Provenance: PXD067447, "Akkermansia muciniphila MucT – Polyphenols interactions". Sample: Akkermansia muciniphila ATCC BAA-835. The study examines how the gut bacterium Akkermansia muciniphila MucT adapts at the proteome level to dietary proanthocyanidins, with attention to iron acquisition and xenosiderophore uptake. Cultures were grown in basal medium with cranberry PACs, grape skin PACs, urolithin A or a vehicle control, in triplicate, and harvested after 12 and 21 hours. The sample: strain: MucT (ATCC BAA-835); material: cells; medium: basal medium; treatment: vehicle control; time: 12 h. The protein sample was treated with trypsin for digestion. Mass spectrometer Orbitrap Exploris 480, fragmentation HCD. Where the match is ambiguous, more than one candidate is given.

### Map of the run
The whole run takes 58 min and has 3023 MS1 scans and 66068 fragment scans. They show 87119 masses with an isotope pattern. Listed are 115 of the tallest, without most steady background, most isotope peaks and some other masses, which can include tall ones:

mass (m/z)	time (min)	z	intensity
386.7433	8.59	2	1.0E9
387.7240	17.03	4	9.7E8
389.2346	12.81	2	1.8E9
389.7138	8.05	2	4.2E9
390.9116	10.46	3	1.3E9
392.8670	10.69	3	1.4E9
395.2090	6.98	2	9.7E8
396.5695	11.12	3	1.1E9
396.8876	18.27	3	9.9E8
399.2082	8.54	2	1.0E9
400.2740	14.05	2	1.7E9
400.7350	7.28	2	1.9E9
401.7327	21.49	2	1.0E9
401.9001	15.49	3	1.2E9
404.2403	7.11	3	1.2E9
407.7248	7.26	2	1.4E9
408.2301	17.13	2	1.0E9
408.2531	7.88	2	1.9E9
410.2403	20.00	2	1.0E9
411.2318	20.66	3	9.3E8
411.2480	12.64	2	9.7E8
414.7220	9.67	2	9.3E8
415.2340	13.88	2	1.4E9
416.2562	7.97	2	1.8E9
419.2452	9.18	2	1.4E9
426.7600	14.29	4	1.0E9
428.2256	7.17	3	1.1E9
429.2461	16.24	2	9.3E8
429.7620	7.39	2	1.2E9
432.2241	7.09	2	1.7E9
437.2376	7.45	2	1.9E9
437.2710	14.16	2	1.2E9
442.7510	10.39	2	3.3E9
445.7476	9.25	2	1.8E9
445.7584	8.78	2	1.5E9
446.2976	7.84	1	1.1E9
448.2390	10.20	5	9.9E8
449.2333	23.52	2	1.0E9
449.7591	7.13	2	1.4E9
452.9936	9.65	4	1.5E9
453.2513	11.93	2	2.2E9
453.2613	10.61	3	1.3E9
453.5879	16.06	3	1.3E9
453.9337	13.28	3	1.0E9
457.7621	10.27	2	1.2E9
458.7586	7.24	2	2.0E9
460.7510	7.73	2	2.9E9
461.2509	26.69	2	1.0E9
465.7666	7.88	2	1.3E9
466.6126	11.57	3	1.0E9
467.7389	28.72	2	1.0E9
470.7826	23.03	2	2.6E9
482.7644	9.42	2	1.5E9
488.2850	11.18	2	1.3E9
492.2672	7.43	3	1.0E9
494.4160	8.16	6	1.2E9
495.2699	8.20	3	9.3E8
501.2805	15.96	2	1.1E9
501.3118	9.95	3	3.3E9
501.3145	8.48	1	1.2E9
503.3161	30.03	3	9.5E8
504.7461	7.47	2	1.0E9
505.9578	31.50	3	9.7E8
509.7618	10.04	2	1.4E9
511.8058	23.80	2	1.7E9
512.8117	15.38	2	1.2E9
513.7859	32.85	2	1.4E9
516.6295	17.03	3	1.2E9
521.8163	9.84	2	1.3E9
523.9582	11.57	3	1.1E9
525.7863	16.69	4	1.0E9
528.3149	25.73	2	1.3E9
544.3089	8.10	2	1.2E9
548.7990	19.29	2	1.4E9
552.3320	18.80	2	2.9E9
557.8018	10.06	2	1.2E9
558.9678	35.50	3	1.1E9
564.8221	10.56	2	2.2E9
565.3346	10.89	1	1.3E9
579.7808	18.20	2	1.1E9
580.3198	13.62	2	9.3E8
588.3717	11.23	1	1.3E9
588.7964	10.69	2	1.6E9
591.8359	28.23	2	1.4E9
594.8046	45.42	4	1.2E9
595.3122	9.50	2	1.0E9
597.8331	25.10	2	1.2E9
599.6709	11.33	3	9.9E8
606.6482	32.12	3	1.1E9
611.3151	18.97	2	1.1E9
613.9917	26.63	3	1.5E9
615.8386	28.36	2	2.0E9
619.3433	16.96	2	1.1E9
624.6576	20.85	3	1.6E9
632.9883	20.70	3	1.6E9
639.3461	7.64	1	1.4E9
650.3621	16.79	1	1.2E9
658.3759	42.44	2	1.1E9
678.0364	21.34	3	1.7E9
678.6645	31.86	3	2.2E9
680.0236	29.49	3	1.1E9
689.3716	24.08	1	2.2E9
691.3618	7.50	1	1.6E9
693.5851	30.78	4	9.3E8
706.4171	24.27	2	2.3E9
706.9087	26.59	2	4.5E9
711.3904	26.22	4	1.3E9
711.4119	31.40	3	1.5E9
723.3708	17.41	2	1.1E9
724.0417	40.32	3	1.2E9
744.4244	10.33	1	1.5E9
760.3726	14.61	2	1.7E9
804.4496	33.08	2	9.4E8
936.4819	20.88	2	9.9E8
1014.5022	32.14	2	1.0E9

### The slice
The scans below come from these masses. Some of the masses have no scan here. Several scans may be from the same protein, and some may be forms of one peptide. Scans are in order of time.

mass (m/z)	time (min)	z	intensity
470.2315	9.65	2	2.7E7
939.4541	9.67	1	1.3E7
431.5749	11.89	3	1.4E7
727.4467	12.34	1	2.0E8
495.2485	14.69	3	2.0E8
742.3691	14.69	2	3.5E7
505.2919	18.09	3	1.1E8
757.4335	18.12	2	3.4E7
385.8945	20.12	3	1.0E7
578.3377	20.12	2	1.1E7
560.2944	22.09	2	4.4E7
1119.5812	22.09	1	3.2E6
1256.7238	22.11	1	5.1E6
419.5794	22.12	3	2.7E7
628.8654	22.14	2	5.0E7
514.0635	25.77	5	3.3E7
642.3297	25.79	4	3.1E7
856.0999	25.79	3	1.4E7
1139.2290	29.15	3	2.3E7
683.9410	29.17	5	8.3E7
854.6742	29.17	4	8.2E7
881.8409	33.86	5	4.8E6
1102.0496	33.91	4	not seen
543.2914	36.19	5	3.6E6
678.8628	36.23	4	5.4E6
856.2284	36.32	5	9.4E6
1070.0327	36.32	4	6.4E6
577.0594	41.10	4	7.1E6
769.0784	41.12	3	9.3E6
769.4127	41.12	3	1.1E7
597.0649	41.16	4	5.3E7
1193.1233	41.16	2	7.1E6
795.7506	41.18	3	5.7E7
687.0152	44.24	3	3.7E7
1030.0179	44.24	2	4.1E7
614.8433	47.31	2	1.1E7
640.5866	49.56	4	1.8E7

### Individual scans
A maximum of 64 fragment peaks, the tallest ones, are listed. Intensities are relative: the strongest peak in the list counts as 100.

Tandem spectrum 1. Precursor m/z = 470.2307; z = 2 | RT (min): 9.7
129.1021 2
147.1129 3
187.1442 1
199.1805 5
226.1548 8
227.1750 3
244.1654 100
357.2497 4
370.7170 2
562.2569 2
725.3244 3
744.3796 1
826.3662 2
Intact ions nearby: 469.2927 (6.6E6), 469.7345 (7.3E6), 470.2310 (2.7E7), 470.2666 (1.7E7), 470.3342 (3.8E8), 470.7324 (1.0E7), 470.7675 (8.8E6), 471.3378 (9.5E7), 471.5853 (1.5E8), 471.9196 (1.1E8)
Best candidate: ITYGNSER
Confidence in the match: strong
Alternative assignments: none close
Source protein: Carbamoyl phosphate synthase large chain (carB, B2UPH5)
Marked peaks:
mz,ion
187.1442,a2
562.2569,y5
725.3244,y6
826.3662,y7

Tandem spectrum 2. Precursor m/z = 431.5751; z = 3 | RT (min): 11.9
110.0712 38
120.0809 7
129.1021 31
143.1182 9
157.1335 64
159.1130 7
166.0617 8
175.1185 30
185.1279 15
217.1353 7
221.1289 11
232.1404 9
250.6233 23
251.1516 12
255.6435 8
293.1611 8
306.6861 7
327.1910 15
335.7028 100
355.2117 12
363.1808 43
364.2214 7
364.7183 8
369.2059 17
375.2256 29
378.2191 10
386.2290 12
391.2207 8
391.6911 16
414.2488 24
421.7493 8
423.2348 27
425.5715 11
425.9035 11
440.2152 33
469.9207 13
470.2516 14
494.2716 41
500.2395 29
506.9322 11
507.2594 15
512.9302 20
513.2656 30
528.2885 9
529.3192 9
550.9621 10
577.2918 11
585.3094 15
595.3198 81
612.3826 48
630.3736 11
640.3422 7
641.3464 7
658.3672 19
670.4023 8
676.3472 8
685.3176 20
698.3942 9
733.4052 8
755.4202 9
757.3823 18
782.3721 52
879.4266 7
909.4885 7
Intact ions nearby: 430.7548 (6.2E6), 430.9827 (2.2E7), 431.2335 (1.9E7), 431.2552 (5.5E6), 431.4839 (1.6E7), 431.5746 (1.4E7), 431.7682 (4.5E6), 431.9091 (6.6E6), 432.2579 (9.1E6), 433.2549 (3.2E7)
Best candidate: RQKDGITATFR
Confidence in the match: very strong
Alternative assignments: none close
Source protein: Carbamoyl phosphate synthase large chain (carB, B2UPH5)
Marked peaks:
mz,ion
120.0809,imm F
175.1185,y1
255.6435,b4-H2O++
293.1611,b5++
391.2207,b7-H2O++
423.2348,y3
425.5715,precursor-H2O+++
425.9035,precursor-H2O+++ iso1
494.2716,y4
528.2885,b4
585.3094,b5
595.3198,y5
670.4023,a6
698.3942,b6
Apparently also in the isolation window: ALEKRPFPPGQHGMR, charge 4, m/z 430.98; its peaks: b2 185.1279, y3 363.1808, y4 500.2395, y6 685.3176, y7 782.3721, y8 879.4266

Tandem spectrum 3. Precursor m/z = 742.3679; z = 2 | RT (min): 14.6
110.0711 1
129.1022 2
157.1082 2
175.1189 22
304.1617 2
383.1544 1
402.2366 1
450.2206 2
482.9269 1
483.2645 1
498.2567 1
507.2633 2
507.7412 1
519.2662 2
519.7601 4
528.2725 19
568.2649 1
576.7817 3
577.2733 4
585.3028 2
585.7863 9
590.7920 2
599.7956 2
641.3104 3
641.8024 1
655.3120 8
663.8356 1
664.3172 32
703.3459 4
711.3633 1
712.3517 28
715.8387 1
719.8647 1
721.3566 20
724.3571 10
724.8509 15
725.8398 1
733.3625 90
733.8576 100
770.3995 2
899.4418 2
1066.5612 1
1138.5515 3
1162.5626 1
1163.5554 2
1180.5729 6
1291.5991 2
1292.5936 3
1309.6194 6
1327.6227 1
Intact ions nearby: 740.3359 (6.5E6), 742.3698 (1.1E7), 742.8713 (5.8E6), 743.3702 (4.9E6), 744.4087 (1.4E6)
Best candidate: LAEDREYFRER
Confidence in the match: very strong
Alternative assignments: none close
Source protein: Carbamoyl phosphate synthase large chain (carB, B2UPH5)
Marked peaks:
mz,ion
157.1082,y1-H2O
175.1189,y1
304.1617,y2
450.2206,y6++
519.2662,y7-H2O++
519.7601,y7-NH3++
528.2725,y7++
576.7817,y8-H2O++
577.2733,y8-NH3++
585.3028,b5
585.7863,y8++
590.7920,b9++
655.3120,b10++
733.3625,precursor-H2O++
733.8576,precursor-NH3++
770.3995,y5
899.4418,y6
1162.5626,b9-H2O
1163.5554,b9-NH3
1180.5729,b9
1291.5991,b10-H2O
1292.5936,b10-NH3
1309.6194,b10

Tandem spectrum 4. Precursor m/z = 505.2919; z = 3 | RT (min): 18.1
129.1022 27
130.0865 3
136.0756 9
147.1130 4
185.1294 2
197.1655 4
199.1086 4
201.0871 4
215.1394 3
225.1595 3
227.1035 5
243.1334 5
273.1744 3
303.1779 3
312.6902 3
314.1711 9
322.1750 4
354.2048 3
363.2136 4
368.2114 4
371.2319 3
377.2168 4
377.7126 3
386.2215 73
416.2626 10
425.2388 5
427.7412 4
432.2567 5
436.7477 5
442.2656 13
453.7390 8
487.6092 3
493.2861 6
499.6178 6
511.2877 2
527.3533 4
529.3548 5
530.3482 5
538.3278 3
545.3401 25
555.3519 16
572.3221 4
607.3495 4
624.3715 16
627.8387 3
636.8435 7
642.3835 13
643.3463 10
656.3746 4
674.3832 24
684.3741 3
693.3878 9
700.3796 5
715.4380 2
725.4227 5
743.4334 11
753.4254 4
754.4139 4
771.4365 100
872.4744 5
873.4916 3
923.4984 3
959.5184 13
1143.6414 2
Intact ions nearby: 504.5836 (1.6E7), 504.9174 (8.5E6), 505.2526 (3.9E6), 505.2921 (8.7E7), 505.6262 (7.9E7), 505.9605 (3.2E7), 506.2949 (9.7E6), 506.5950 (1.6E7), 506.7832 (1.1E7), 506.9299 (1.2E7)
Best candidate: KLEALSTPELREK
Confidence in the match: very strong
Alternative assignments: none close
Source protein: Carbamoyl phosphate synthase large chain (carB, B2UPH5)
Marked peaks:
mz,ion
129.1022,y1-H2O
130.0865,y1-NH3
147.1130,y1
185.1294,AL internal
199.1086,TP internal
201.0871,EA internal
215.1394,LE-CO internal
225.1595,b2-NH3
227.1035,PE internal
243.1334,LE internal
273.1744,y4++
312.6902,b6-H2O++
314.1711,LEA internal
354.2048,b3-NH3
363.2136,b7-H2O++
371.2319,b3
377.2168,y6-H2O++
377.7126,y6-NH3++
386.2215,y6++
425.2388,b4-NH3
427.7412,y7-H2O++
432.2567,y3
436.7477,y7++
442.2656,b4
499.6178,precursor-NH3+++
527.3533,a5
538.3278,b5-NH3
545.3401,y4
555.3519,b5
572.3221,y10++
624.3715,b6-H2O
627.8387,y11-H2O++
636.8435,y11++
642.3835,b6
656.3746,y5-H2O
674.3832,y5
684.3741,b12++
693.3878,y12++
715.4380,a7
725.4227,b7-H2O
743.4334,b7
753.4254,y6-H2O
754.4139,y6-NH3
771.4365,y6
872.4744,y7
959.5184,y8
1143.6414,y10

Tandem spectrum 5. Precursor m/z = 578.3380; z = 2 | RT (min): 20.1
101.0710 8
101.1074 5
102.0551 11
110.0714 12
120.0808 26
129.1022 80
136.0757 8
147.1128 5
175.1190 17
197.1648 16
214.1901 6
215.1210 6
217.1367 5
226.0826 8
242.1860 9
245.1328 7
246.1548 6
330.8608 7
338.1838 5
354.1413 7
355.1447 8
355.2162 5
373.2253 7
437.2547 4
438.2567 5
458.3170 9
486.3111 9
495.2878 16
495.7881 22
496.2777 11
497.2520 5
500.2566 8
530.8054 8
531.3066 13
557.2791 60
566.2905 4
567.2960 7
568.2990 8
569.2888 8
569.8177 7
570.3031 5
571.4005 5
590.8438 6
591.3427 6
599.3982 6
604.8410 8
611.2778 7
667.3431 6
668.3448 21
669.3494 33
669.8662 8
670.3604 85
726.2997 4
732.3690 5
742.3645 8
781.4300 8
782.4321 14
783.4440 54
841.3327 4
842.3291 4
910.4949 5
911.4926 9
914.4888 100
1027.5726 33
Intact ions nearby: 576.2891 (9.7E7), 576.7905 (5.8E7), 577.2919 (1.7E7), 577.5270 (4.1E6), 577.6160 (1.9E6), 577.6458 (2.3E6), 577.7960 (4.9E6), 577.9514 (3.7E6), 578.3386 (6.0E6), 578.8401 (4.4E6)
Best candidate: KIMILGGGPNR
Confidence in the match: very strong
Alternative assignments: none close
Source protein: Carbamoyl phosphate synthase large chain (carB, B2UPH5)
Marked peaks:
mz,ion
101.1074,a1
175.1190,y1
214.1901,a2
217.1367,IM-CO internal
242.1860,b2
245.1328,IM internal
355.2162,b3-H2O
373.2253,b3
458.3170,a4
486.3111,b4
500.2566,y5
557.2791,y6
569.8177,precursor-NH3++
571.4005,a5
599.3982,b5
670.3604,y7
783.4440,y8
914.4888,y9
1027.5726,y10

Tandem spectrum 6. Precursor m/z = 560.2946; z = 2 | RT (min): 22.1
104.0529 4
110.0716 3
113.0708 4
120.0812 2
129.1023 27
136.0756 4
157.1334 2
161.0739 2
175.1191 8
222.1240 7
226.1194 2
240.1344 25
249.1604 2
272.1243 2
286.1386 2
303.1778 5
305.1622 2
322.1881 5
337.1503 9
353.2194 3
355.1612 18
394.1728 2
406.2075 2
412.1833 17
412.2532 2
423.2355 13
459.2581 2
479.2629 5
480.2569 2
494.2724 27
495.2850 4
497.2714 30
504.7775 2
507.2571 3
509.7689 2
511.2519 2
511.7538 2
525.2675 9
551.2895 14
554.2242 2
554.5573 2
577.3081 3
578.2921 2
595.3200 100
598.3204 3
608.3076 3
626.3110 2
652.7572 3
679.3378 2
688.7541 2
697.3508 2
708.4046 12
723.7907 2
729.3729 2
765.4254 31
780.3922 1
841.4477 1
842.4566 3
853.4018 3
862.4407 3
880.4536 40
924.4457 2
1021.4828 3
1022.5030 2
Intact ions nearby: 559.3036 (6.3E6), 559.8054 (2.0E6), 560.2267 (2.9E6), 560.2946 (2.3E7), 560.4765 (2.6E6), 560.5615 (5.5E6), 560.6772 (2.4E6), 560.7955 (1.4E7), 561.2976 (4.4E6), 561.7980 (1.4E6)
Compared with scan 2, the neutral mass is about 173.13 Da lighter. The peaks in common include that scan's y1, y3, y4 and y5. Shifted by that mass: scan 2's b4 to 355.1612 (b3 here), b5 to 412.1833 (b4 here), b6 to 525.2675 (b5 here).
Best candidate: (-17.03)-QKDGITATFR
Confidence in the match: very strong
Alternative assignments: none close
Source protein: Carbamoyl phosphate synthase large chain (carB, B2UPH5)
Marked peaks:
mz,ion
120.0812,imm F
175.1191,y1
222.1240,b2-H2O
240.1344,b2
286.1386,DGI internal
305.1622,y2-NH3
322.1881,y2
337.1503,b3-H2O
355.1612,b3
394.1728,b4-H2O
406.2075,y3-NH3
412.1833,b4
423.2355,y3
494.2724,y4
497.2714,a5
504.7775,y9++
507.2571,b5-H2O
525.2675,b5
551.2895,precursor-H2O++
577.3081,y5-H2O
578.2921,y5-NH3
595.3200,y5
598.3204,a6
608.3076,b6-H2O
626.3110,b6
679.3378,b7-H2O
697.3508,b7
708.4046,y6
765.4254,y7
780.3922,b8-H2O
862.4407,y8-H2O
880.4536,y8

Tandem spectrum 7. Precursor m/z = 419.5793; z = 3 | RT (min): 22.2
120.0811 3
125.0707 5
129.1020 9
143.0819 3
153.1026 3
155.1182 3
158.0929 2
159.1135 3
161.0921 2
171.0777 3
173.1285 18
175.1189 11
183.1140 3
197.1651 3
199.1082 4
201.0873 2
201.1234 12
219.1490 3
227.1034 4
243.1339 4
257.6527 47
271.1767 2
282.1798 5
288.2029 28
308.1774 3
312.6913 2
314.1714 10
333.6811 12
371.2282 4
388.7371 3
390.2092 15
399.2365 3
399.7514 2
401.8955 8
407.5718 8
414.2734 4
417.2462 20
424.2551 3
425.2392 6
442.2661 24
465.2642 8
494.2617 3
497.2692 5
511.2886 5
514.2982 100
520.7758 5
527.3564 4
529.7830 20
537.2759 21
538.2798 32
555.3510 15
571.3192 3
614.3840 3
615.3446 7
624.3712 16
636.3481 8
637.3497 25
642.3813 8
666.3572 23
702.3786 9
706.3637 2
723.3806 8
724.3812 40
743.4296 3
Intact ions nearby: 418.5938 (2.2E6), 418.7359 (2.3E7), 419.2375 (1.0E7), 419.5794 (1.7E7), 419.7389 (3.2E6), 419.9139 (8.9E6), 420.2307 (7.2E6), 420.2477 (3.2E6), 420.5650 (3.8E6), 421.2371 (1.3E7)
Relative to scan 4, the neutral mass is about 257.14 Da lighter. Recurring here: scan 4's b3, b4, b5, b6 and b7. Moved by the same mass, divided by the ion's charge: that scan's y3 to 175.1189 (y1 here), y4 to 288.2029 (y2 here), y5 to 417.2462 (y3 here), y6 to 514.2982 (y4 here), y6++ to 257.6527 (y4++ here).
Best candidate: KLEALSTPELR
Confidence in the match: very strong
Alternative assignments: none close
Source protein: Carbamoyl phosphate synthase large chain (carB, B2UPH5)
Marked peaks:
mz,ion
158.0929,y1-NH3
175.1189,y1
199.1082,TP internal
201.0873,EA internal
227.1034,PE internal
243.1339,LE internal
257.6527,y4++
271.1767,y2-NH3
288.2029,y2
308.1774,y5++
312.6913,b6-H2O++
314.1714,LEA internal
371.2282,b3
399.2365,y3-H2O
414.2734,a4
417.2462,y3
424.2551,b4-H2O
425.2392,b4-NH3
442.2661,b4
497.2692,y4-NH3
514.2982,y4
527.3564,a5
555.3510,b5
614.3840,a6
615.3446,y5
624.3712,b6-H2O
642.3813,b6
702.3786,y6
743.4296,b7
Apparently also in the isolation window: ISVFGSAR, charge 2, m/z 418.74; its peaks: b2 201.1234, y4 390.2092, y5 537.2759, y6 636.3481, y7 723.3806

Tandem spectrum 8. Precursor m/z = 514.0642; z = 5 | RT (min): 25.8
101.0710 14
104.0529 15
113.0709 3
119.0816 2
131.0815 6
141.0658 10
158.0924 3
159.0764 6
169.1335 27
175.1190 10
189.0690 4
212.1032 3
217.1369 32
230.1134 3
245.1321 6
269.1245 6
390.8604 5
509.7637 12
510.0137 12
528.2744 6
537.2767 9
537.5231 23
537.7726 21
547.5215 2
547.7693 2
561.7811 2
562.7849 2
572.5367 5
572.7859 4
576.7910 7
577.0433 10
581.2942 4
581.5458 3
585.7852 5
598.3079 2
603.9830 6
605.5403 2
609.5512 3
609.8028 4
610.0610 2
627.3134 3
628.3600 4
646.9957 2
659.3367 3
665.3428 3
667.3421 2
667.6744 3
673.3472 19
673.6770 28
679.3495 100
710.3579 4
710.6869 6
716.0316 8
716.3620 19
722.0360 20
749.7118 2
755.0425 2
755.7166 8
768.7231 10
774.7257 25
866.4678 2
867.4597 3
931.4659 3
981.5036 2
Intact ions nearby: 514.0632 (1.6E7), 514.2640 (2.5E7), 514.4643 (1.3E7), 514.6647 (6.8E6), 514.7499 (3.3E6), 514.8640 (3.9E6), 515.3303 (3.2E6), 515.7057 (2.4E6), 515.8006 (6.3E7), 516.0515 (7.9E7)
Relative to scan 3, this peptide measures about 1082.56 Da heavier. The peaks in common include scan 3's y1, y7++ and y8++.
Best candidate: IMGTQPEGIRLAEDREYFRER
Confidence in the match: very strong
Alternative assignments: none close
Source protein: Carbamoyl phosphate synthase large chain (carB, B2UPH5)
Marked peaks:
mz,ion
101.0710,imm Q
104.0529,imm M
131.0815,GT-CO internal
141.0658,GT-H2O internal
158.0924,y1-NH3
159.0764,GT internal
175.1190,y1
189.0690,MG internal
212.1032,TQ-H2O internal
217.1369,a2
230.1134,TQ internal
245.1321,b2
390.8604,y8+++
528.2744,y7++
585.7852,y8++
603.9830,y14+++
646.9957,y15+++
679.3495,y16+++
722.0360,y17+++
755.0425,b19+++
755.7166,y18+++
774.7257,y19+++

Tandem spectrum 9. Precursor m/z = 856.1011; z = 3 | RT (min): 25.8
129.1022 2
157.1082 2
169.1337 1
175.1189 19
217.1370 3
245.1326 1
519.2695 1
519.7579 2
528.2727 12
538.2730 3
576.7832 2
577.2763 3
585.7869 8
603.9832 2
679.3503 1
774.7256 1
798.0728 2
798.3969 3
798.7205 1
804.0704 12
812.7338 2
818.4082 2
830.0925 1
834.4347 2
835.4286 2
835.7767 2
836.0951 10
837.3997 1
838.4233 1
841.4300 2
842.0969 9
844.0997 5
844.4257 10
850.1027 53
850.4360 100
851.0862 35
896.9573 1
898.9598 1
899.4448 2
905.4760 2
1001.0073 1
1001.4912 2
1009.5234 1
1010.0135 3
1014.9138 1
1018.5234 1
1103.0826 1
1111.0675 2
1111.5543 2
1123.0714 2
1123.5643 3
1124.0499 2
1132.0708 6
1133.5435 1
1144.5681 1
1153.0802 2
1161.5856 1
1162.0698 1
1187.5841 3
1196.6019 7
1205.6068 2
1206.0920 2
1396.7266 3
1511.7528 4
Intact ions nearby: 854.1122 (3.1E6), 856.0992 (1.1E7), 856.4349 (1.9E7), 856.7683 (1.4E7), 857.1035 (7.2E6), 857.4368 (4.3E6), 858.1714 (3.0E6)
Same neutral mass as scan 8, in a different charge state and at about the same time. Shared peaks include that scan's b2, y1, y7++, y8++ and y19+++.
Best candidate: IMGTQPEGIRLAEDREYFRER
Confidence in the match: strong
Alternative assignments: none close
Source protein: Carbamoyl phosphate synthase large chain (carB, B2UPH5)
Marked peaks:
mz,ion
157.1082,y1-H2O
175.1189,y1
217.1370,a2
245.1326,b2
519.2695,y7-H2O++
519.7579,y7-NH3++
528.2727,y7++
576.7832,y8-H2O++
577.2763,y8-NH3++
585.7869,y8++
774.7256,y19+++
818.4082,y20+++
834.4347,b15++
850.1027,precursor-H2O+++
850.4360,precursor-NH3+++
896.9573,y14-NH3++
898.9598,b16++
899.4448,y6
905.4760,y14++
1009.5234,y16-H2O++
1010.0135,y16-NH3++
1018.5234,y16++
1123.0714,b19-H2O++
1123.5643,b19-NH3++
1132.0708,b19++
1153.0802,y19-NH3++
1161.5856,y19++
1187.5841,b20-H2O++
1196.6019,b20++
1396.7266,b13
1511.7528,b14

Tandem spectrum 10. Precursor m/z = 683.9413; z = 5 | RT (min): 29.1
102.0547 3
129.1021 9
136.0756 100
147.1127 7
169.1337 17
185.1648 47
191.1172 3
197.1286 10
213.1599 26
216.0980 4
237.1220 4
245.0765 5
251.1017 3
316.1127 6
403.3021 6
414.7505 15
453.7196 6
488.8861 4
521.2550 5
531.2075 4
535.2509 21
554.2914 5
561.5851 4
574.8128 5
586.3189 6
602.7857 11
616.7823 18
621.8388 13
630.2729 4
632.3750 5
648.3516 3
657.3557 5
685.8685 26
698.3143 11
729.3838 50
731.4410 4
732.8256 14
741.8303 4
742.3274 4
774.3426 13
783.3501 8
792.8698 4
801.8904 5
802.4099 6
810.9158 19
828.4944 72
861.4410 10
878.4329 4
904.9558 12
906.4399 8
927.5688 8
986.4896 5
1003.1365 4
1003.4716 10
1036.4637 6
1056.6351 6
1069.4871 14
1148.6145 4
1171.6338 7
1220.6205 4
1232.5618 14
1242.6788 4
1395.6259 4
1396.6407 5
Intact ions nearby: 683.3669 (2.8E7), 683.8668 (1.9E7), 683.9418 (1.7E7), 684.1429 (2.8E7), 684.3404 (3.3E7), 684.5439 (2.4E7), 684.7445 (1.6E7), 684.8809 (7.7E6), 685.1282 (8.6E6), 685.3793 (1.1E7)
Best candidate: IVPVSGVEHAEYYYSTYSGAADEVPVNDKKK
Confidence in the match: very strong
Alternative assignments: none close
Source protein: Carbamoyl phosphate synthase large chain (carB, B2UPH5)
Marked peaks:
mz,ion
102.0547,imm E
129.1021,y1-H2O
136.0756,imm Y
147.1127,y1
169.1337,VP-CO internal
185.1648,a2
197.1286,VP internal
213.1599,b2
216.0980,SGA internal
245.0765,DE internal
251.1017,YS internal
316.1127,ADE internal
403.3021,y3
414.7505,y7++
554.2914,PVNDK internal
586.3189,y10++
621.8388,y11++
632.3750,y5
648.3516,y12-H2O++
657.3557,y12++
685.8685,y13++
729.3838,y14++
731.4410,y6
802.4099,y15-NH3++
810.9158,y15++
828.4944,y7
861.4410,y16++
904.9558,y17++
927.5688,y8
986.4896,y18++
1003.1365,y27+++
1003.4716,y27+++ iso1
1171.6338,y10
1242.6788,y11

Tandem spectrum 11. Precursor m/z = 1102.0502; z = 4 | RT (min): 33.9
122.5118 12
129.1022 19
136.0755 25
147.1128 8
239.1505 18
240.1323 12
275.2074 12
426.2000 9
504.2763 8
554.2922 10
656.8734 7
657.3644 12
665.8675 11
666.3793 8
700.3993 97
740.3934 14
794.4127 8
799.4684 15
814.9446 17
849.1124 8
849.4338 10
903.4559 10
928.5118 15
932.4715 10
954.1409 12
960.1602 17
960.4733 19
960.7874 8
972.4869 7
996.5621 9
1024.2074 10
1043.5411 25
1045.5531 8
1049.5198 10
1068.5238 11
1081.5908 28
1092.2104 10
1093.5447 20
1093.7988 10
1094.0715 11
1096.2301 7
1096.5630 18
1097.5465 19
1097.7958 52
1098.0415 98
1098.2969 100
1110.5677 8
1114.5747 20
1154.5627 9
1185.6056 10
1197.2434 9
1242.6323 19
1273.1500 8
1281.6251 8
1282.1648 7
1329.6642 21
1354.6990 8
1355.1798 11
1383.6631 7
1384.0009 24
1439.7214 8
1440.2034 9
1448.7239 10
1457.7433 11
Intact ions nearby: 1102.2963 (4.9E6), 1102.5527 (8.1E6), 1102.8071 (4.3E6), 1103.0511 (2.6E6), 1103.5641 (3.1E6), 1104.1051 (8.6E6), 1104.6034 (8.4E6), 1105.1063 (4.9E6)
Best candidate: QKDGITATFRIVPVSGVEHAEYYYSTYSGAADEVPVNDKK
Confidence in the match: strong
Alternative assignments: none close
Source protein: Carbamoyl phosphate synthase large chain (carB, B2UPH5)
Marked peaks:
mz,ion
129.1022,y1-H2O
136.0755,imm Y
147.1128,y1
239.1505,b2-H2O
240.1323,b2-NH3
275.2074,y2
426.2000,PVND internal
504.2763,y4
554.2922,PVNDK internal
656.8734,b12-H2O++
657.3644,b12-NH3++
700.3993,y6
799.4684,y7
928.5118,y8
1043.5411,y9
1045.5531,b20-NH3++
1096.5630,y10-H2O
1097.5465,precursor-H2O++++
1097.7958,precursor-NH3++++
1098.0415,precursor-NH3++++ iso1
1098.2969,precursor-NH3++++ iso2
1114.5747,y10
1185.6056,y11
1242.6323,y12
1273.1500,b23-NH3++
1329.6642,y13
1383.6631,y38+++
1384.0009,y38+++ iso1
1448.7239,b26-NH3++

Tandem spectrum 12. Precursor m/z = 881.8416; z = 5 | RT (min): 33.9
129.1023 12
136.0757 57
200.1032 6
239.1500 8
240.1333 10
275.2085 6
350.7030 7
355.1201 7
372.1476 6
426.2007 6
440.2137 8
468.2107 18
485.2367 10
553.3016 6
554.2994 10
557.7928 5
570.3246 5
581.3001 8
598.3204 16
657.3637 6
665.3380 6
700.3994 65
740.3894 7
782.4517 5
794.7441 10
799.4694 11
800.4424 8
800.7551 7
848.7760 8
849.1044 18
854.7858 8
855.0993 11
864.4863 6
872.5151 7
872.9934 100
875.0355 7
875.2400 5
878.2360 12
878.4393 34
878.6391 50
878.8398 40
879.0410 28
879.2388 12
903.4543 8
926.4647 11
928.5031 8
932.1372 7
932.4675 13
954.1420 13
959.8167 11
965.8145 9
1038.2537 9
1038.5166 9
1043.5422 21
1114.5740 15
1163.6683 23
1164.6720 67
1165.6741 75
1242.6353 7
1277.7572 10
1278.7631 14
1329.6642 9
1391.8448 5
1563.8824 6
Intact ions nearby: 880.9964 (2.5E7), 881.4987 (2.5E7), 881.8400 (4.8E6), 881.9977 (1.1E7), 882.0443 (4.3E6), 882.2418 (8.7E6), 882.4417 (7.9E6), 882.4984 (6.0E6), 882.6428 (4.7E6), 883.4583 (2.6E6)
Same neutral mass as scan 11, at another charge and at about the same time. The peaks in common include scan 11's y2, y6, y7, y8, y9, y10, y12 and y13.
Best candidate: QKDGITATFRIVPVSGVEHAEYYYSTYSGAADEVPVNDKK
Confidence in the match: weak
Alternative assignments: none close
Source protein: Carbamoyl phosphate synthase large chain (carB, B2UPH5), if the peptide is right
Marked peaks:
mz,ion
129.1023,y1-H2O
136.0757,imm Y
239.1500,b2-H2O
240.1333,b2-NH3
275.2085,y2
350.7030,y6++
426.2007,PVND internal
557.7928,y10++
657.3637,b12-NH3++
665.3380,y13++
700.3994,y6
782.4517,y7-NH3
799.4694,y7
878.2360,precursor-H2O^5
878.4393,precursor-NH3^5
878.6391,precursor-NH3^5 iso1
878.8398,precursor-NH3^5 iso2
879.0410,precursor-NH3^5 iso3
928.5031,y8
1043.5422,y9
1114.5740,y10
1242.6353,y12
1329.6642,y13
Apparently also in the isolation window: QAGDLLPTVITVYKDK, charge 2, m/z 881.00; its peaks: b2 200.1032, b5 485.2367, y4 553.3016, b6 598.3204, y10 1163.6683

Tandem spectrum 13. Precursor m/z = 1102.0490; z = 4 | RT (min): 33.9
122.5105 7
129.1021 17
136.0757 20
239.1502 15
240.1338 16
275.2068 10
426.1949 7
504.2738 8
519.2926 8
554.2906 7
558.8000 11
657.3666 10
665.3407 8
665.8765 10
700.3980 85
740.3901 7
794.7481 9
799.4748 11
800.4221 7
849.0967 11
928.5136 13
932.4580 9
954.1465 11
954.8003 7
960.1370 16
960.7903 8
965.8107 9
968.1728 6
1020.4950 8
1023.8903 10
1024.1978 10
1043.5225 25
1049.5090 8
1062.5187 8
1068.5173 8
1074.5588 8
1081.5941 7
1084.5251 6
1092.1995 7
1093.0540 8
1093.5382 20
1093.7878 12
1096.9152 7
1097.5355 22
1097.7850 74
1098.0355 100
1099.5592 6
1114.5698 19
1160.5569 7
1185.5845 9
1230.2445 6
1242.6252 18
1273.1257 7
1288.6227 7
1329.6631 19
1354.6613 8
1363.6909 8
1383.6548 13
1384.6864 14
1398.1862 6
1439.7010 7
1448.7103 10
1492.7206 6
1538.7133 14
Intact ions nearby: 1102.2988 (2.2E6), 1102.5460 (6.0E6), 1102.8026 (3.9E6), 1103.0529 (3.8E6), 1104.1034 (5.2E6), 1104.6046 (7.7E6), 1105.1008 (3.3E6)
Same precursor as scan 11 and at about the same time. Shared peaks include scan 11's y6, y7, y8, y9, y10, y12, y13 and y38+++.
Best candidate: QKDGITATFRIVPVSGVEHAEYYYSTYSGAADEVPVNDKK
Confidence in the match: strong
Alternative assignments: none close
Source protein: Carbamoyl phosphate synthase large chain (carB, B2UPH5)
Marked peaks:
mz,ion
129.1021,y1-H2O
136.0757,imm Y
239.1502,b2-H2O
240.1338,b2-NH3
275.2068,y2
426.1949,PVND internal
504.2738,y4
554.2906,PVNDK internal
657.3666,b12-NH3++
665.3407,y13++
665.8765,b12++
700.3980,y6
799.4748,y7
800.4221,b22+++
928.5136,y8
1043.5225,y9
1097.5355,precursor-H2O++++
1097.7850,precursor-NH3++++
1098.0355,precursor-NH3++++ iso1
1114.5698,y10
1242.6252,y12
1273.1257,b23-NH3++
1288.6227,y35+++
1329.6631,y13
1354.6613,b24-NH3++
1383.6548,y38+++
1398.1862,b25-NH3++
1448.7103,b26-NH3++
1492.7206,y14

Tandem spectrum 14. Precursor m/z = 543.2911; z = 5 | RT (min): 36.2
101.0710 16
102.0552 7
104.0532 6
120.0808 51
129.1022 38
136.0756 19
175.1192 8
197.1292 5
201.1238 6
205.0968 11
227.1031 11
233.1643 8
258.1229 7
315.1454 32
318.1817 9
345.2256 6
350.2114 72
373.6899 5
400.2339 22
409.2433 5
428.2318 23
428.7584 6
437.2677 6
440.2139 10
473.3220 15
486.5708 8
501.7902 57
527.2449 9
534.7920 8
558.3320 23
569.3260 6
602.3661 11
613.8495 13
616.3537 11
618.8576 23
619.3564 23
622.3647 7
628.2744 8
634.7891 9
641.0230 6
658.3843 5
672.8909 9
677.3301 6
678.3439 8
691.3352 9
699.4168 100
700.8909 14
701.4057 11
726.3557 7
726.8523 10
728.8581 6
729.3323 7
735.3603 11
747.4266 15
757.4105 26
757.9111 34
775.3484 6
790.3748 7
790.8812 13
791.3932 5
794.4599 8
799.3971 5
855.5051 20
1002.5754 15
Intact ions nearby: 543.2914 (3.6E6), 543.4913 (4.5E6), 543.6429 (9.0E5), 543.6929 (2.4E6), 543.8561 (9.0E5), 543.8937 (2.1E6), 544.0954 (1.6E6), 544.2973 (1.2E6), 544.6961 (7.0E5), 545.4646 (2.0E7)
Best candidate: QAKEMGFSDKYLAQIFGVPEKAVR
Confidence in the match: strong
Alternative assignments: none close
Source protein: Carbamoyl phosphate synthase large chain (carB, B2UPH5)
Marked peaks:
mz,ion
101.0710,a1
102.0552,imm E
104.0532,imm M
120.0808,imm F
136.0756,imm Y
175.1192,y1
197.1292,VP internal
205.0968,GF internal
227.1031,PE internal
318.1817,IFG internal
345.2256,y3
350.2114,y6++
440.2139,b4-NH3
473.3220,y4
501.7902,y9++
558.3320,y10++
602.3661,y5
613.8495,y11-NH3++
622.3647,y11++
628.2744,b6-NH3
634.7891,b11-NH3++
641.0230,y17+++
691.3352,b12-NH3++
699.4168,y6
726.3557,b13-H2O++
726.8523,b13-NH3++
735.3603,b13++
775.3484,b7-NH3
790.3748,b14-H2O++
790.8812,b14-NH3++
799.3971,b14++
855.5051,y8
1002.5754,y9

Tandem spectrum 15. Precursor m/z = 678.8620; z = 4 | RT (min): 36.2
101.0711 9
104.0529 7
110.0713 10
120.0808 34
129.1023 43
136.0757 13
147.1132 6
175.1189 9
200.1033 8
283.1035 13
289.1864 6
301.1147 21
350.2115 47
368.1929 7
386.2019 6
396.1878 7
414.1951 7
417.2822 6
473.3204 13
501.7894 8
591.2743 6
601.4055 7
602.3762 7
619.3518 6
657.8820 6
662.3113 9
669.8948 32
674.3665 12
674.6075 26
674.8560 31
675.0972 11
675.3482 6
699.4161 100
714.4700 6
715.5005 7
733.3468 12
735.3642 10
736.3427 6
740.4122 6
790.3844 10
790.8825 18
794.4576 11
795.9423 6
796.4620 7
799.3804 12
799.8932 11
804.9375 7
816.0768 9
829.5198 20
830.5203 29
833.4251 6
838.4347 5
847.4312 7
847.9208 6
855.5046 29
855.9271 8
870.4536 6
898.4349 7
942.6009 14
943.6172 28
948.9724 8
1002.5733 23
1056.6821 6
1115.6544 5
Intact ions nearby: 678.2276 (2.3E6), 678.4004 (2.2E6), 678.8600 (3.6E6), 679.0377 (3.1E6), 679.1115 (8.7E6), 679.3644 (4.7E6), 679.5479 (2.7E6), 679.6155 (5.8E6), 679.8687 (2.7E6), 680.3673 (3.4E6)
Same neutral mass as scan 14, in a different charge state and at about the same time. The peaks in common include that scan's b14++, y1, y4, y6, y6++, y8, y9 and y9++.
Best candidate: QAKEMGFSDKYLAQIFGVPEKAVR
Confidence in the match: strong
Alternative assignments: none close
Source protein: Carbamoyl phosphate synthase large chain (carB, B2UPH5)
Marked peaks:
mz,ion
101.0711,a1
104.0529,imm M
120.0808,imm F
136.0757,imm Y
175.1189,y1
200.1033,b2
350.2115,y6++
473.3204,y4
501.7894,y9++
657.8820,y12++
674.3665,precursor-H2O++++
674.6075,precursor-NH3++++
674.8560,precursor-NH3++++ iso1
699.4161,y6
735.3642,b13++
790.3844,b14-H2O++
790.8825,b14-NH3++
795.9423,y14++
799.3804,b14++
838.4347,y22+++
855.5046,y8
855.9271,b15++
948.9724,b17-H2O++
1002.5733,y9
1115.6544,y10

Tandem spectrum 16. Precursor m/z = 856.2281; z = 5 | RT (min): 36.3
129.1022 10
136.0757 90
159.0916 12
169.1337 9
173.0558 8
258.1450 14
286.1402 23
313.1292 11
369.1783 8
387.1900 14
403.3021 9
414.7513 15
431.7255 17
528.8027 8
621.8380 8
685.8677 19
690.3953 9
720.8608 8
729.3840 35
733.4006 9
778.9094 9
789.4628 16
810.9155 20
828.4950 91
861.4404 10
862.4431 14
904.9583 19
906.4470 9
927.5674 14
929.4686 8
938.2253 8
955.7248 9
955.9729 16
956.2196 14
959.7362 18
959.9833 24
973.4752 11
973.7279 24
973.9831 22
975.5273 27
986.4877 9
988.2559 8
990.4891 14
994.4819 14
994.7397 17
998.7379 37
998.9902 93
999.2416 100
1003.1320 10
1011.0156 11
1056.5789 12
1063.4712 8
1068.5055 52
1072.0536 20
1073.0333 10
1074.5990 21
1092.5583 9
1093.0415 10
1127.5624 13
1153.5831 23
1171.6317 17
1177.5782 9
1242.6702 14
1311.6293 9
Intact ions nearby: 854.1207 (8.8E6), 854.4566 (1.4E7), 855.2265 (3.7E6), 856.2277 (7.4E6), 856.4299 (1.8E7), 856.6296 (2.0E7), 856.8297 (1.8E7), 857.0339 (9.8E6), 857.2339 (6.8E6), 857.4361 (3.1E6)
Compared with scan 10, this peptide measures about 861.43 Da heavier. The peaks in common include scan 10's y11++, y13++, y14++, y15++, y16++, y17++, y18++ and y27+++. Moved by the same mass: that scan's b2 to 1074.5990 (b10 here).
Best candidate: DGITATFRIVPVSGVEHAEYYYSTYSGAADEVPVNDKKK
Confidence in the match: very strong
Alternative assignments: none close
Source protein: Carbamoyl phosphate synthase large chain (carB, B2UPH5)
Marked peaks:
mz,ion
129.1022,y1-H2O
136.0757,imm Y
173.0558,b2
258.1450,a3
286.1402,b3
369.1783,b4-H2O
387.1900,b4
403.3021,y3
414.7513,y7++
431.7255,b8++
528.8027,y9++
621.8380,y11++
685.8677,y13++
729.3840,y14++
810.9155,y15++
828.4950,y7
861.4404,y16++
862.4431,b8
904.9583,y17++
927.5674,y8
975.5273,b9
986.4877,y18++
1003.1320,y27+++
1056.5789,b10-H2O
1068.5055,y29+++
1072.0536,b20++
1074.5990,b10
1153.5831,b21++
1242.6702,y11

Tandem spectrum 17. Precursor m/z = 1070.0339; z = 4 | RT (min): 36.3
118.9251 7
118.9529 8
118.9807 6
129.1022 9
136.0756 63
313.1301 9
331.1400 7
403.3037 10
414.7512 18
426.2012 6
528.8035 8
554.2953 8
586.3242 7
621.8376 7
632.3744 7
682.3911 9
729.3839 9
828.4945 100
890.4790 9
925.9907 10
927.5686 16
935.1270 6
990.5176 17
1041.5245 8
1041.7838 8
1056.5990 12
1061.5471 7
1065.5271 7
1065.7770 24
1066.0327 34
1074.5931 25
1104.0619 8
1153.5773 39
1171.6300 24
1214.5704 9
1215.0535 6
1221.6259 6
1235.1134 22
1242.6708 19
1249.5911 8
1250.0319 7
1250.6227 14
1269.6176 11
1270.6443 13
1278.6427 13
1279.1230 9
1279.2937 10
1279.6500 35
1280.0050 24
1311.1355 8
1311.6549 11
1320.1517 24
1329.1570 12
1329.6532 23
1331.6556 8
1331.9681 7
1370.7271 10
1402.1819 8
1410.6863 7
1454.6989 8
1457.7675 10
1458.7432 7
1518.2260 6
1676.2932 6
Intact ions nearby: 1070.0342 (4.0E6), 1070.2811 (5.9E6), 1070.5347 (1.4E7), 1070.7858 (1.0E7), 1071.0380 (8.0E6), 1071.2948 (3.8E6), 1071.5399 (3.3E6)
The same neutral mass as scan 16, at another charge and at about the same time. Recurring here: scan 16's y3, y7, y7++, y8, y9++, y11, y11++ and y14++.
Best candidate: DGITATFRIVPVSGVEHAEYYYSTYSGAADEVPVNDKKK
Confidence in the match: strong
Alternative assignments: none close
Source protein: Carbamoyl phosphate synthase large chain (carB, B2UPH5)
Marked peaks:
mz,ion
129.1022,y1-H2O
136.0756,imm Y
403.3037,y3
414.7512,y7++
426.2012,PVND internal
528.8035,y9++
554.2953,PVNDK internal
586.3242,b11++
621.8376,y11++
632.3744,y5
682.3911,PVNDKK internal
729.3839,y14++
828.4945,y7
890.4790,b17++
925.9907,b18++
927.5686,y8
990.5176,b19++
1056.5990,y9
1065.5271,precursor-H2O++++
1065.7770,precursor-NH3++++
1066.0327,precursor-NH3++++ iso1
1074.5931,b10
1153.5773,b21++
1235.1134,b22++
1242.6708,y11
1249.5911,y22++
1269.6176,b23-H2O++
1278.6427,b23++
1320.1517,b24-H2O++
1329.1570,b24++
1329.6532,b24++ iso1
1370.7271,y13
1402.1819,b25-NH3++
1410.6863,b25++
1457.7675,y14
1518.2260,b28++

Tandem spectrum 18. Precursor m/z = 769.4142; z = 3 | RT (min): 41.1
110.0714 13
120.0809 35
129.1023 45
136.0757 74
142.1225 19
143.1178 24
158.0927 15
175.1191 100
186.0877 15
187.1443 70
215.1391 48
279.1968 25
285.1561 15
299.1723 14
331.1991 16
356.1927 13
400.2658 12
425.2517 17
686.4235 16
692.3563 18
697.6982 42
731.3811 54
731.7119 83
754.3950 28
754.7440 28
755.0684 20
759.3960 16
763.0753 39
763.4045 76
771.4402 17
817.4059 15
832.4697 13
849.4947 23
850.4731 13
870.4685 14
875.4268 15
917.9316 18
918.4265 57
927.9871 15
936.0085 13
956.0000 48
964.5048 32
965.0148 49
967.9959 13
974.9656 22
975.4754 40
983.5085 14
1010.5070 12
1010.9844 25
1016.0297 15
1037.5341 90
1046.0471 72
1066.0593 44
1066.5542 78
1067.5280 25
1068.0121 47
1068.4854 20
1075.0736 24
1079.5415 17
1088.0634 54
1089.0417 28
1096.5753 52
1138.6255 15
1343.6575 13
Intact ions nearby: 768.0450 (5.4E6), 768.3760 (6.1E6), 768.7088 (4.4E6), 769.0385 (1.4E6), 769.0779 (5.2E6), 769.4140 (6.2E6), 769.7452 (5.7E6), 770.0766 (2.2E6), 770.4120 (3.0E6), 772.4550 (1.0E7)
Best candidate: ITYGNSERFFQIYELLRR via the M+1 peak
Confidence in the match: very strong
Alternative assignments: none close
Source protein: Carbamoyl phosphate synthase large chain (carB, B2UPH5)
Marked peaks:
mz,ion
120.0809,imm F
136.0757,imm Y
158.0927,y1-NH3
175.1191,y1
187.1443,a2
215.1391,b2
279.1968,y4++
425.2517,y6++
686.4235,y5
697.6982,y16+++
731.3811,y17+++
731.7119,y17+++ iso1
763.0753,precursor-H2O+++
763.4045,precursor-NH3+++
832.4697,y6-NH3
849.4947,y6
870.4685,y13-NH3++
936.0085,y14++
956.0000,y15-NH3++
964.5048,y15++
965.0148,y15++ iso1
1037.5341,y16-NH3++
1046.0471,y16++
1066.0593,b17++
1066.5542,b17++ iso1
1088.0634,y17-NH3++
1096.5753,y17++
1343.6575,b11

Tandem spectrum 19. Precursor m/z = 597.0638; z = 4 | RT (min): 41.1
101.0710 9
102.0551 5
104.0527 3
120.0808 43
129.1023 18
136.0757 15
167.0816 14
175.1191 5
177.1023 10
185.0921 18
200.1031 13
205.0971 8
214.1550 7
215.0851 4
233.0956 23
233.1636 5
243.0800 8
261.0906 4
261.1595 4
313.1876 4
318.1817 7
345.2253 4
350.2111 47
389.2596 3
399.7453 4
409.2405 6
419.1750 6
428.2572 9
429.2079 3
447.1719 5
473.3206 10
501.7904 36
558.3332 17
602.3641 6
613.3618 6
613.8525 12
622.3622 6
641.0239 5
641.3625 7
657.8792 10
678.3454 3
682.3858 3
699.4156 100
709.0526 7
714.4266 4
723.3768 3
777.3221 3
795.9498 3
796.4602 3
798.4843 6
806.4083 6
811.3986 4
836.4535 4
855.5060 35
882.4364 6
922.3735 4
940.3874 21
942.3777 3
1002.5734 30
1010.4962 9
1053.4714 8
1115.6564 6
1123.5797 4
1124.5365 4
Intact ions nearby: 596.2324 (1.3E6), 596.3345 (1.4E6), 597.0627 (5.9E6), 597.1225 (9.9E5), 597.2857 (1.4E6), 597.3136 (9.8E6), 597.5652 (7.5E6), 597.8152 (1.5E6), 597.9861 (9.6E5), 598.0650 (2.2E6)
Compared with scan 15, the neutral mass is about 327.19 Da lighter. The peaks in common include scan 15's y6, y6++, y8, y9, y9++, y10, y12++ and y14++.
Best candidate: EMGFSDKYLAQIFGVPEKAVR
Confidence in the match: very strong
Alternative assignments: none close
Source protein: Carbamoyl phosphate synthase large chain (carB, B2UPH5)
Marked peaks:
mz,ion
101.0710,imm Q
102.0551,a1
104.0527,imm M
120.0808,imm F
136.0757,imm Y
175.1191,y1
177.1023,GF-CO internal
200.1031,AQ internal
205.0971,GF internal
233.0956,a2
233.1636,IF-CO internal
243.0800,b2-H2O
261.0906,b2
261.1595,IF internal
313.1876,LAQ internal
318.1817,IFG internal
345.2253,y3
350.2111,y6++
399.7453,y7++
428.2572,y8++
447.1719,b4-H2O
473.3206,y4
501.7904,y9++
558.3332,y10++
602.3641,y5
613.3618,y11-H2O++
613.8525,y11-NH3++
622.3622,y11++
641.0239,y17+++
641.3625,y17+++ iso1
657.8792,y12++
682.3858,y6-NH3
699.4156,y6
709.0526,y19+++
714.4266,y13++
777.3221,b7-H2O
795.9498,y14++
798.4843,y7
855.5060,y8
940.3874,b8-H2O
1002.5734,y9
1053.4714,b9-H2O
1115.6564,y10

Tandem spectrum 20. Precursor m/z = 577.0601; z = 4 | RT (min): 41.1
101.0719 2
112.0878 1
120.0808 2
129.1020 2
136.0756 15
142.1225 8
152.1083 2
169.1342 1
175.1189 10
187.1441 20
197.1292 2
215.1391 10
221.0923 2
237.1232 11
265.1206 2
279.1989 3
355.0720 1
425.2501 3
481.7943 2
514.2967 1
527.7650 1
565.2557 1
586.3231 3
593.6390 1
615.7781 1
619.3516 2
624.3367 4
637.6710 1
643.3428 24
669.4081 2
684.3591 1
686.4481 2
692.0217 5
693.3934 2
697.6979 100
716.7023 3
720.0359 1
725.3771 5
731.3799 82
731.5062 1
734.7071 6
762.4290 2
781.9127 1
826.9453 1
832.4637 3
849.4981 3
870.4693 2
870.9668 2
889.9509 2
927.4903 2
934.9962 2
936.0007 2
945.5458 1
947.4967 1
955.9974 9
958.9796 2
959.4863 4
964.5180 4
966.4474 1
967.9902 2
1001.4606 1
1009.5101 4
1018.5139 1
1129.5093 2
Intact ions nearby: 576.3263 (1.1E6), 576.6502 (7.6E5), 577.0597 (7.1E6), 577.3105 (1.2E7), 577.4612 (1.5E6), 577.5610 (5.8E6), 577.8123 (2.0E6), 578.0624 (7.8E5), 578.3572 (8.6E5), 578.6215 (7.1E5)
Best candidate: ITYGNSERFFQIYELLRR
Confidence in the match: very strong
Alternative assignments: none close
Source protein: Carbamoyl phosphate synthase large chain (carB, B2UPH5)
Marked peaks:
mz,ion
101.0719,imm Q
112.0878,imm R-NH3
120.0808,imm F
136.0756,imm Y
175.1189,y1
187.1441,a2
197.1292,b2-H2O
215.1391,b2
221.0923,YG internal
237.1232,TY-CO internal
265.1206,TY internal
279.1989,y4++
425.2501,y6++
481.7943,y7++
514.2967,y11+++
586.3231,y13+++
619.3516,y9++
624.3367,y14+++
643.3428,y15+++
669.4081,y5-NH3
697.6979,y16+++
731.3799,y17+++
762.4290,y11-NH3++
826.9453,y12-NH3++
832.4637,y6-NH3
849.4981,y6
870.4693,y13-NH3++
870.9668,y13-NH3++ iso1
927.4903,y14-NH3++
936.0007,y14++
945.5458,y7-NH3
955.9974,y15-NH3++
964.5180,y15++

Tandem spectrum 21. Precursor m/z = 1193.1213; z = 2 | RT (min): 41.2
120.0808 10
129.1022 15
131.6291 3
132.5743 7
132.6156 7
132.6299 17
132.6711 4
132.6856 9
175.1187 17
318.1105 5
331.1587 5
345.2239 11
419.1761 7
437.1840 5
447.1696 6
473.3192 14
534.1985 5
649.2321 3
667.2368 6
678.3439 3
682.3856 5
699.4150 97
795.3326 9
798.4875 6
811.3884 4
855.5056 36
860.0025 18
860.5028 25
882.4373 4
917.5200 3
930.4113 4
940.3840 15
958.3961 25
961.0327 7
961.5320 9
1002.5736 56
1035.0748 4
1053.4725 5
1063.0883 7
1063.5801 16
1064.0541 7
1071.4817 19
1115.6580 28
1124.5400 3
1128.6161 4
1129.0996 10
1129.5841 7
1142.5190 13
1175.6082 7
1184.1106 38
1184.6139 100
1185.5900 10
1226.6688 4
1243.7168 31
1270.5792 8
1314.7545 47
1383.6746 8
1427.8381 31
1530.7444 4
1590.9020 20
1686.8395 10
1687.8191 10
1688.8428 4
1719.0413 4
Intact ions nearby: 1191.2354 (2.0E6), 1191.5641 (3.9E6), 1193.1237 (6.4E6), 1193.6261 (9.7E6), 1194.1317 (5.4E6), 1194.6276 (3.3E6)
The same neutral mass as scan 19, in a different charge state and at about the same time. The peaks in common include scan 19's y1, y3, y4, y6, y7, y8, y9 and y10.
Best candidate: EMGFSDKYLAQIFGVPEKAVR
Confidence in the match: very strong
Alternative assignments: none close
Source protein: Carbamoyl phosphate synthase large chain (carB, B2UPH5)
Marked peaks:
mz,ion
120.0808,imm F
175.1187,y1
318.1105,b3
331.1587,SDK internal
345.2239,y3
447.1696,b4-H2O
473.3192,y4
534.1985,b5-H2O
649.2321,b6-H2O
667.2368,b6
682.3856,y6-NH3
699.4150,y6
795.3326,b7
798.4875,y7
855.5056,y8
860.0025,y15++
860.5028,y15++ iso1
917.5200,y16++
940.3840,b8-H2O
958.3961,b8
961.0327,y17++
961.5320,y17++ iso1
1002.5736,y9
1053.4725,b9-H2O
1071.4817,b9
1115.6580,y10
1142.5190,b10
1184.1106,precursor-H2O++
1184.6139,precursor-NH3++
1243.7168,y11
1270.5792,b11
1314.7545,y12
1383.6746,b12
1427.8381,y13
1530.7444,b13
1590.9020,y14

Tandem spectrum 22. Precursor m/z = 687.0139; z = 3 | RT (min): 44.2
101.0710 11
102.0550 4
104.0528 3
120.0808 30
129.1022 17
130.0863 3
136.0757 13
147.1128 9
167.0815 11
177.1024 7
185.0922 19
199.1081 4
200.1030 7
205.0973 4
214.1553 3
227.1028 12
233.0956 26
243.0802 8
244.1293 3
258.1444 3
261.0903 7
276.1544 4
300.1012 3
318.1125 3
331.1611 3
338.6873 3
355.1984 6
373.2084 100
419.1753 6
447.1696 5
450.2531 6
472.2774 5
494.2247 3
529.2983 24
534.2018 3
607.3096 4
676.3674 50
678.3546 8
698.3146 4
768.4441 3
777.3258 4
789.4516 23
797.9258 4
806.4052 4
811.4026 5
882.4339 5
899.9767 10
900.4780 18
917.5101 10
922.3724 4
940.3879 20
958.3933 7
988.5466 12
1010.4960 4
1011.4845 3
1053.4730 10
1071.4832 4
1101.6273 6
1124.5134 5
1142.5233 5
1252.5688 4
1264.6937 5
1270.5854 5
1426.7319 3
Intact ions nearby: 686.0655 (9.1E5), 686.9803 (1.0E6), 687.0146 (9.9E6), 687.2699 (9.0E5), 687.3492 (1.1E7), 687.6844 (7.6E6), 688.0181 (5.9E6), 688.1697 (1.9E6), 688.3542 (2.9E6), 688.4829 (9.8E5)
Against scan 19, the neutral mass is about 326.21 Da lighter. Shared peaks include that scan's b2. Shifted by that mass: that scan's y4 to 147.1128 (y1 here), y5 to 276.1544 (y2 here), y6 to 373.2084 (y3 here), y7 to 472.2774 (y4 here), y8 to 529.2983 (y5 here).
Best candidate: EMGFSDKYLAQIFGVPEK
Confidence in the match: very strong
Alternative assignments: none close
Source protein: Carbamoyl phosphate synthase large chain (carB, B2UPH5)
Marked peaks:
mz,ion
101.0710,imm Q
102.0550,a1
104.0528,imm M
120.0808,imm F
129.1022,y1-H2O
130.0863,y1-NH3
136.0757,imm Y
147.1128,y1
177.1024,GF-CO internal
199.1081,PE-CO internal
200.1030,AQ internal
205.0973,GF internal
227.1028,PE internal
233.0956,a2
243.0802,b2-H2O
244.1293,DK internal
258.1444,y2-H2O
261.0903,b2
276.1544,y2
300.1012,b3-H2O
318.1125,b3
331.1611,SDK internal
338.6873,y6++
355.1984,y3-H2O
373.2084,y3
447.1696,b4-H2O
450.2531,y8-H2O++
472.2774,y4
494.2247,SDKY internal
529.2983,y5
534.2018,b5-H2O
676.3674,y6
777.3258,b7-H2O
789.4516,y7
797.9258,y14++
899.9767,y16++
900.4780,y8-NH3
917.5101,y8
940.3879,b8-H2O
958.3933,b8
988.5466,y9
1053.4730,b9-H2O
1071.4832,b9
1101.6273,y10
1124.5134,b10-H2O
1142.5233,b10
1252.5688,b11-H2O
1264.6937,y11
1270.5854,b11

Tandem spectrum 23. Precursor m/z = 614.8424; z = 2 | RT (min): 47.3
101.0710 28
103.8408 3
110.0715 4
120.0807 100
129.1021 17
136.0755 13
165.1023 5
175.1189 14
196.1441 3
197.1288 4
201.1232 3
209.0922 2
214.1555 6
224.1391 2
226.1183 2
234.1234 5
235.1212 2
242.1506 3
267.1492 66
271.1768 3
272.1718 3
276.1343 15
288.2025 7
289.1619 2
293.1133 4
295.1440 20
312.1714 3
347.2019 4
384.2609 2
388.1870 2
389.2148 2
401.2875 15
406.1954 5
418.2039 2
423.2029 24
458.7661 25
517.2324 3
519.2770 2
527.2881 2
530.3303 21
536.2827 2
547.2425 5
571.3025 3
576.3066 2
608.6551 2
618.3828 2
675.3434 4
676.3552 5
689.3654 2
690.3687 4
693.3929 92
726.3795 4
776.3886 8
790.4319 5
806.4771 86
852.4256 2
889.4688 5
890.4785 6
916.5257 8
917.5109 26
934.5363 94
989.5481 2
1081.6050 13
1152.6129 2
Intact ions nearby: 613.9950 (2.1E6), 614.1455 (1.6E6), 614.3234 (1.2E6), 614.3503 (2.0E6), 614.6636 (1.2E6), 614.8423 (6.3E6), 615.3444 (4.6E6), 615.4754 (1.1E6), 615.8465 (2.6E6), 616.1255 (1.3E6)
Best candidate: FFQIYELLR
Confidence in the match: very strong
Alternative assignments: none close
Source protein: Carbamoyl phosphate synthase large chain (carB, B2UPH5)
Marked peaks:
mz,ion
101.0710,imm Q
120.0807,imm F
136.0755,imm Y
175.1189,y1
214.1555,QI-CO internal
242.1506,QI internal
267.1492,a2
271.1768,y2-NH3
276.1343,FQ internal
288.2025,y2
293.1133,YE internal
295.1440,b2
347.2019,y5++
384.2609,y3-NH3
388.1870,IYE-H2O internal
401.2875,y3
406.1954,IYE internal
423.2029,b3
458.7661,y7-H2O++
530.3303,y4
536.2827,b4
693.3929,y5
806.4771,y6
916.5257,y7-H2O
917.5109,y7-NH3
934.5363,y7
1081.6050,y8
Apparently also in the isolation window: NFKAEVYVLTKEEGGR, charge 3, m/z 613.99; its peaks: y3 289.1619, y4 418.2039, y6 675.3434, b6 689.3654, y7 776.3886, b7 852.4256, y8 889.4688

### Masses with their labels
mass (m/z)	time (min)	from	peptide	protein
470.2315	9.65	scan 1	ITYGNSER	carB
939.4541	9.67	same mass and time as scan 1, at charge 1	ITYGNSER	carB
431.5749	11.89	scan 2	RQKDGITATFR	carB
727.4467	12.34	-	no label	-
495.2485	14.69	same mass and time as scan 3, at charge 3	LAEDREYFRER	carB
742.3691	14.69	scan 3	LAEDREYFRER	carB
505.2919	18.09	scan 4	KLEALSTPELREK	carB
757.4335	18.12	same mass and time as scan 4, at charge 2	KLEALSTPELREK	carB
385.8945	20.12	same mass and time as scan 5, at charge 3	KIMILGGGPNR	carB
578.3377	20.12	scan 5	KIMILGGGPNR	carB
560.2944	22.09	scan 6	(-17.03)-QKDGITATFR	carB
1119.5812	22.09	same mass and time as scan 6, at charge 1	(-17.03)-QKDGITATFR	carB
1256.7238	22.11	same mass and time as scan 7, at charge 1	KLEALSTPELR	carB
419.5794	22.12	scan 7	KLEALSTPELR	carB
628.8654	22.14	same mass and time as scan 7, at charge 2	KLEALSTPELR	carB
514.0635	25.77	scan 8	IMGTQPEGIRLAEDREYFRER	carB
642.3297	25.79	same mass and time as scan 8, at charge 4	IMGTQPEGIRLAEDREYFRER	carB
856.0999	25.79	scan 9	IMGTQPEGIRLAEDREYFRER	carB
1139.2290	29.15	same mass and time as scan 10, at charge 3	IVPVSGVEHAEYYYSTYSGAADEVPVNDKKK	carB
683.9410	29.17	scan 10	IVPVSGVEHAEYYYSTYSGAADEVPVNDKKK	carB
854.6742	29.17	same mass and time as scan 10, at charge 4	IVPVSGVEHAEYYYSTYSGAADEVPVNDKKK	carB
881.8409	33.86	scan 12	QKDGITATFRIVPVSGVEHAEYYYSTYSGAADEVPVNDKK (uncertain)	carB, if the peptide is right
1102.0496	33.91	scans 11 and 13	QKDGITATFRIVPVSGVEHAEYYYSTYSGAADEVPVNDKK	carB
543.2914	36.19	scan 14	QAKEMGFSDKYLAQIFGVPEKAVR	carB
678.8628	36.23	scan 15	QAKEMGFSDKYLAQIFGVPEKAVR	carB
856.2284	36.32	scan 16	DGITATFRIVPVSGVEHAEYYYSTYSGAADEVPVNDKKK	carB
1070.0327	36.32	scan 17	DGITATFRIVPVSGVEHAEYYYSTYSGAADEVPVNDKKK	carB
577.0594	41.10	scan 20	ITYGNSERFFQIYELLRR	carB
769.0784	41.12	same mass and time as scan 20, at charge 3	ITYGNSERFFQIYELLRR	carB
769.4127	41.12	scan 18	ITYGNSERFFQIYELLRR via the M+1 peak	carB
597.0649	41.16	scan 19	EMGFSDKYLAQIFGVPEKAVR	carB
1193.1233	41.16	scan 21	EMGFSDKYLAQIFGVPEKAVR	carB
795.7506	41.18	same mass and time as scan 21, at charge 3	EMGFSDKYLAQIFGVPEKAVR	carB
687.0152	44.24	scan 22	EMGFSDKYLAQIFGVPEK	carB
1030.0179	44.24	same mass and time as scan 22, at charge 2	EMGFSDKYLAQIFGVPEK	carB
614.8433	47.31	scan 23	FFQIYELLR	carB
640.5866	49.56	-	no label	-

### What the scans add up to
- Scans 1, 2, 3, 4, 5, 6, 7, 8, 9, 10, 11, 13, 14, 15, 16, 17, 18, 19, 20, 21, 22 and 23: 16 peptides of Carbamoyl phosphate synthase large chain (carB, B2UPH5). These scans cover residues 411-441, 487-510, 513-564 and 654-674 of its 1064 residues. Scan 12 may belong here too.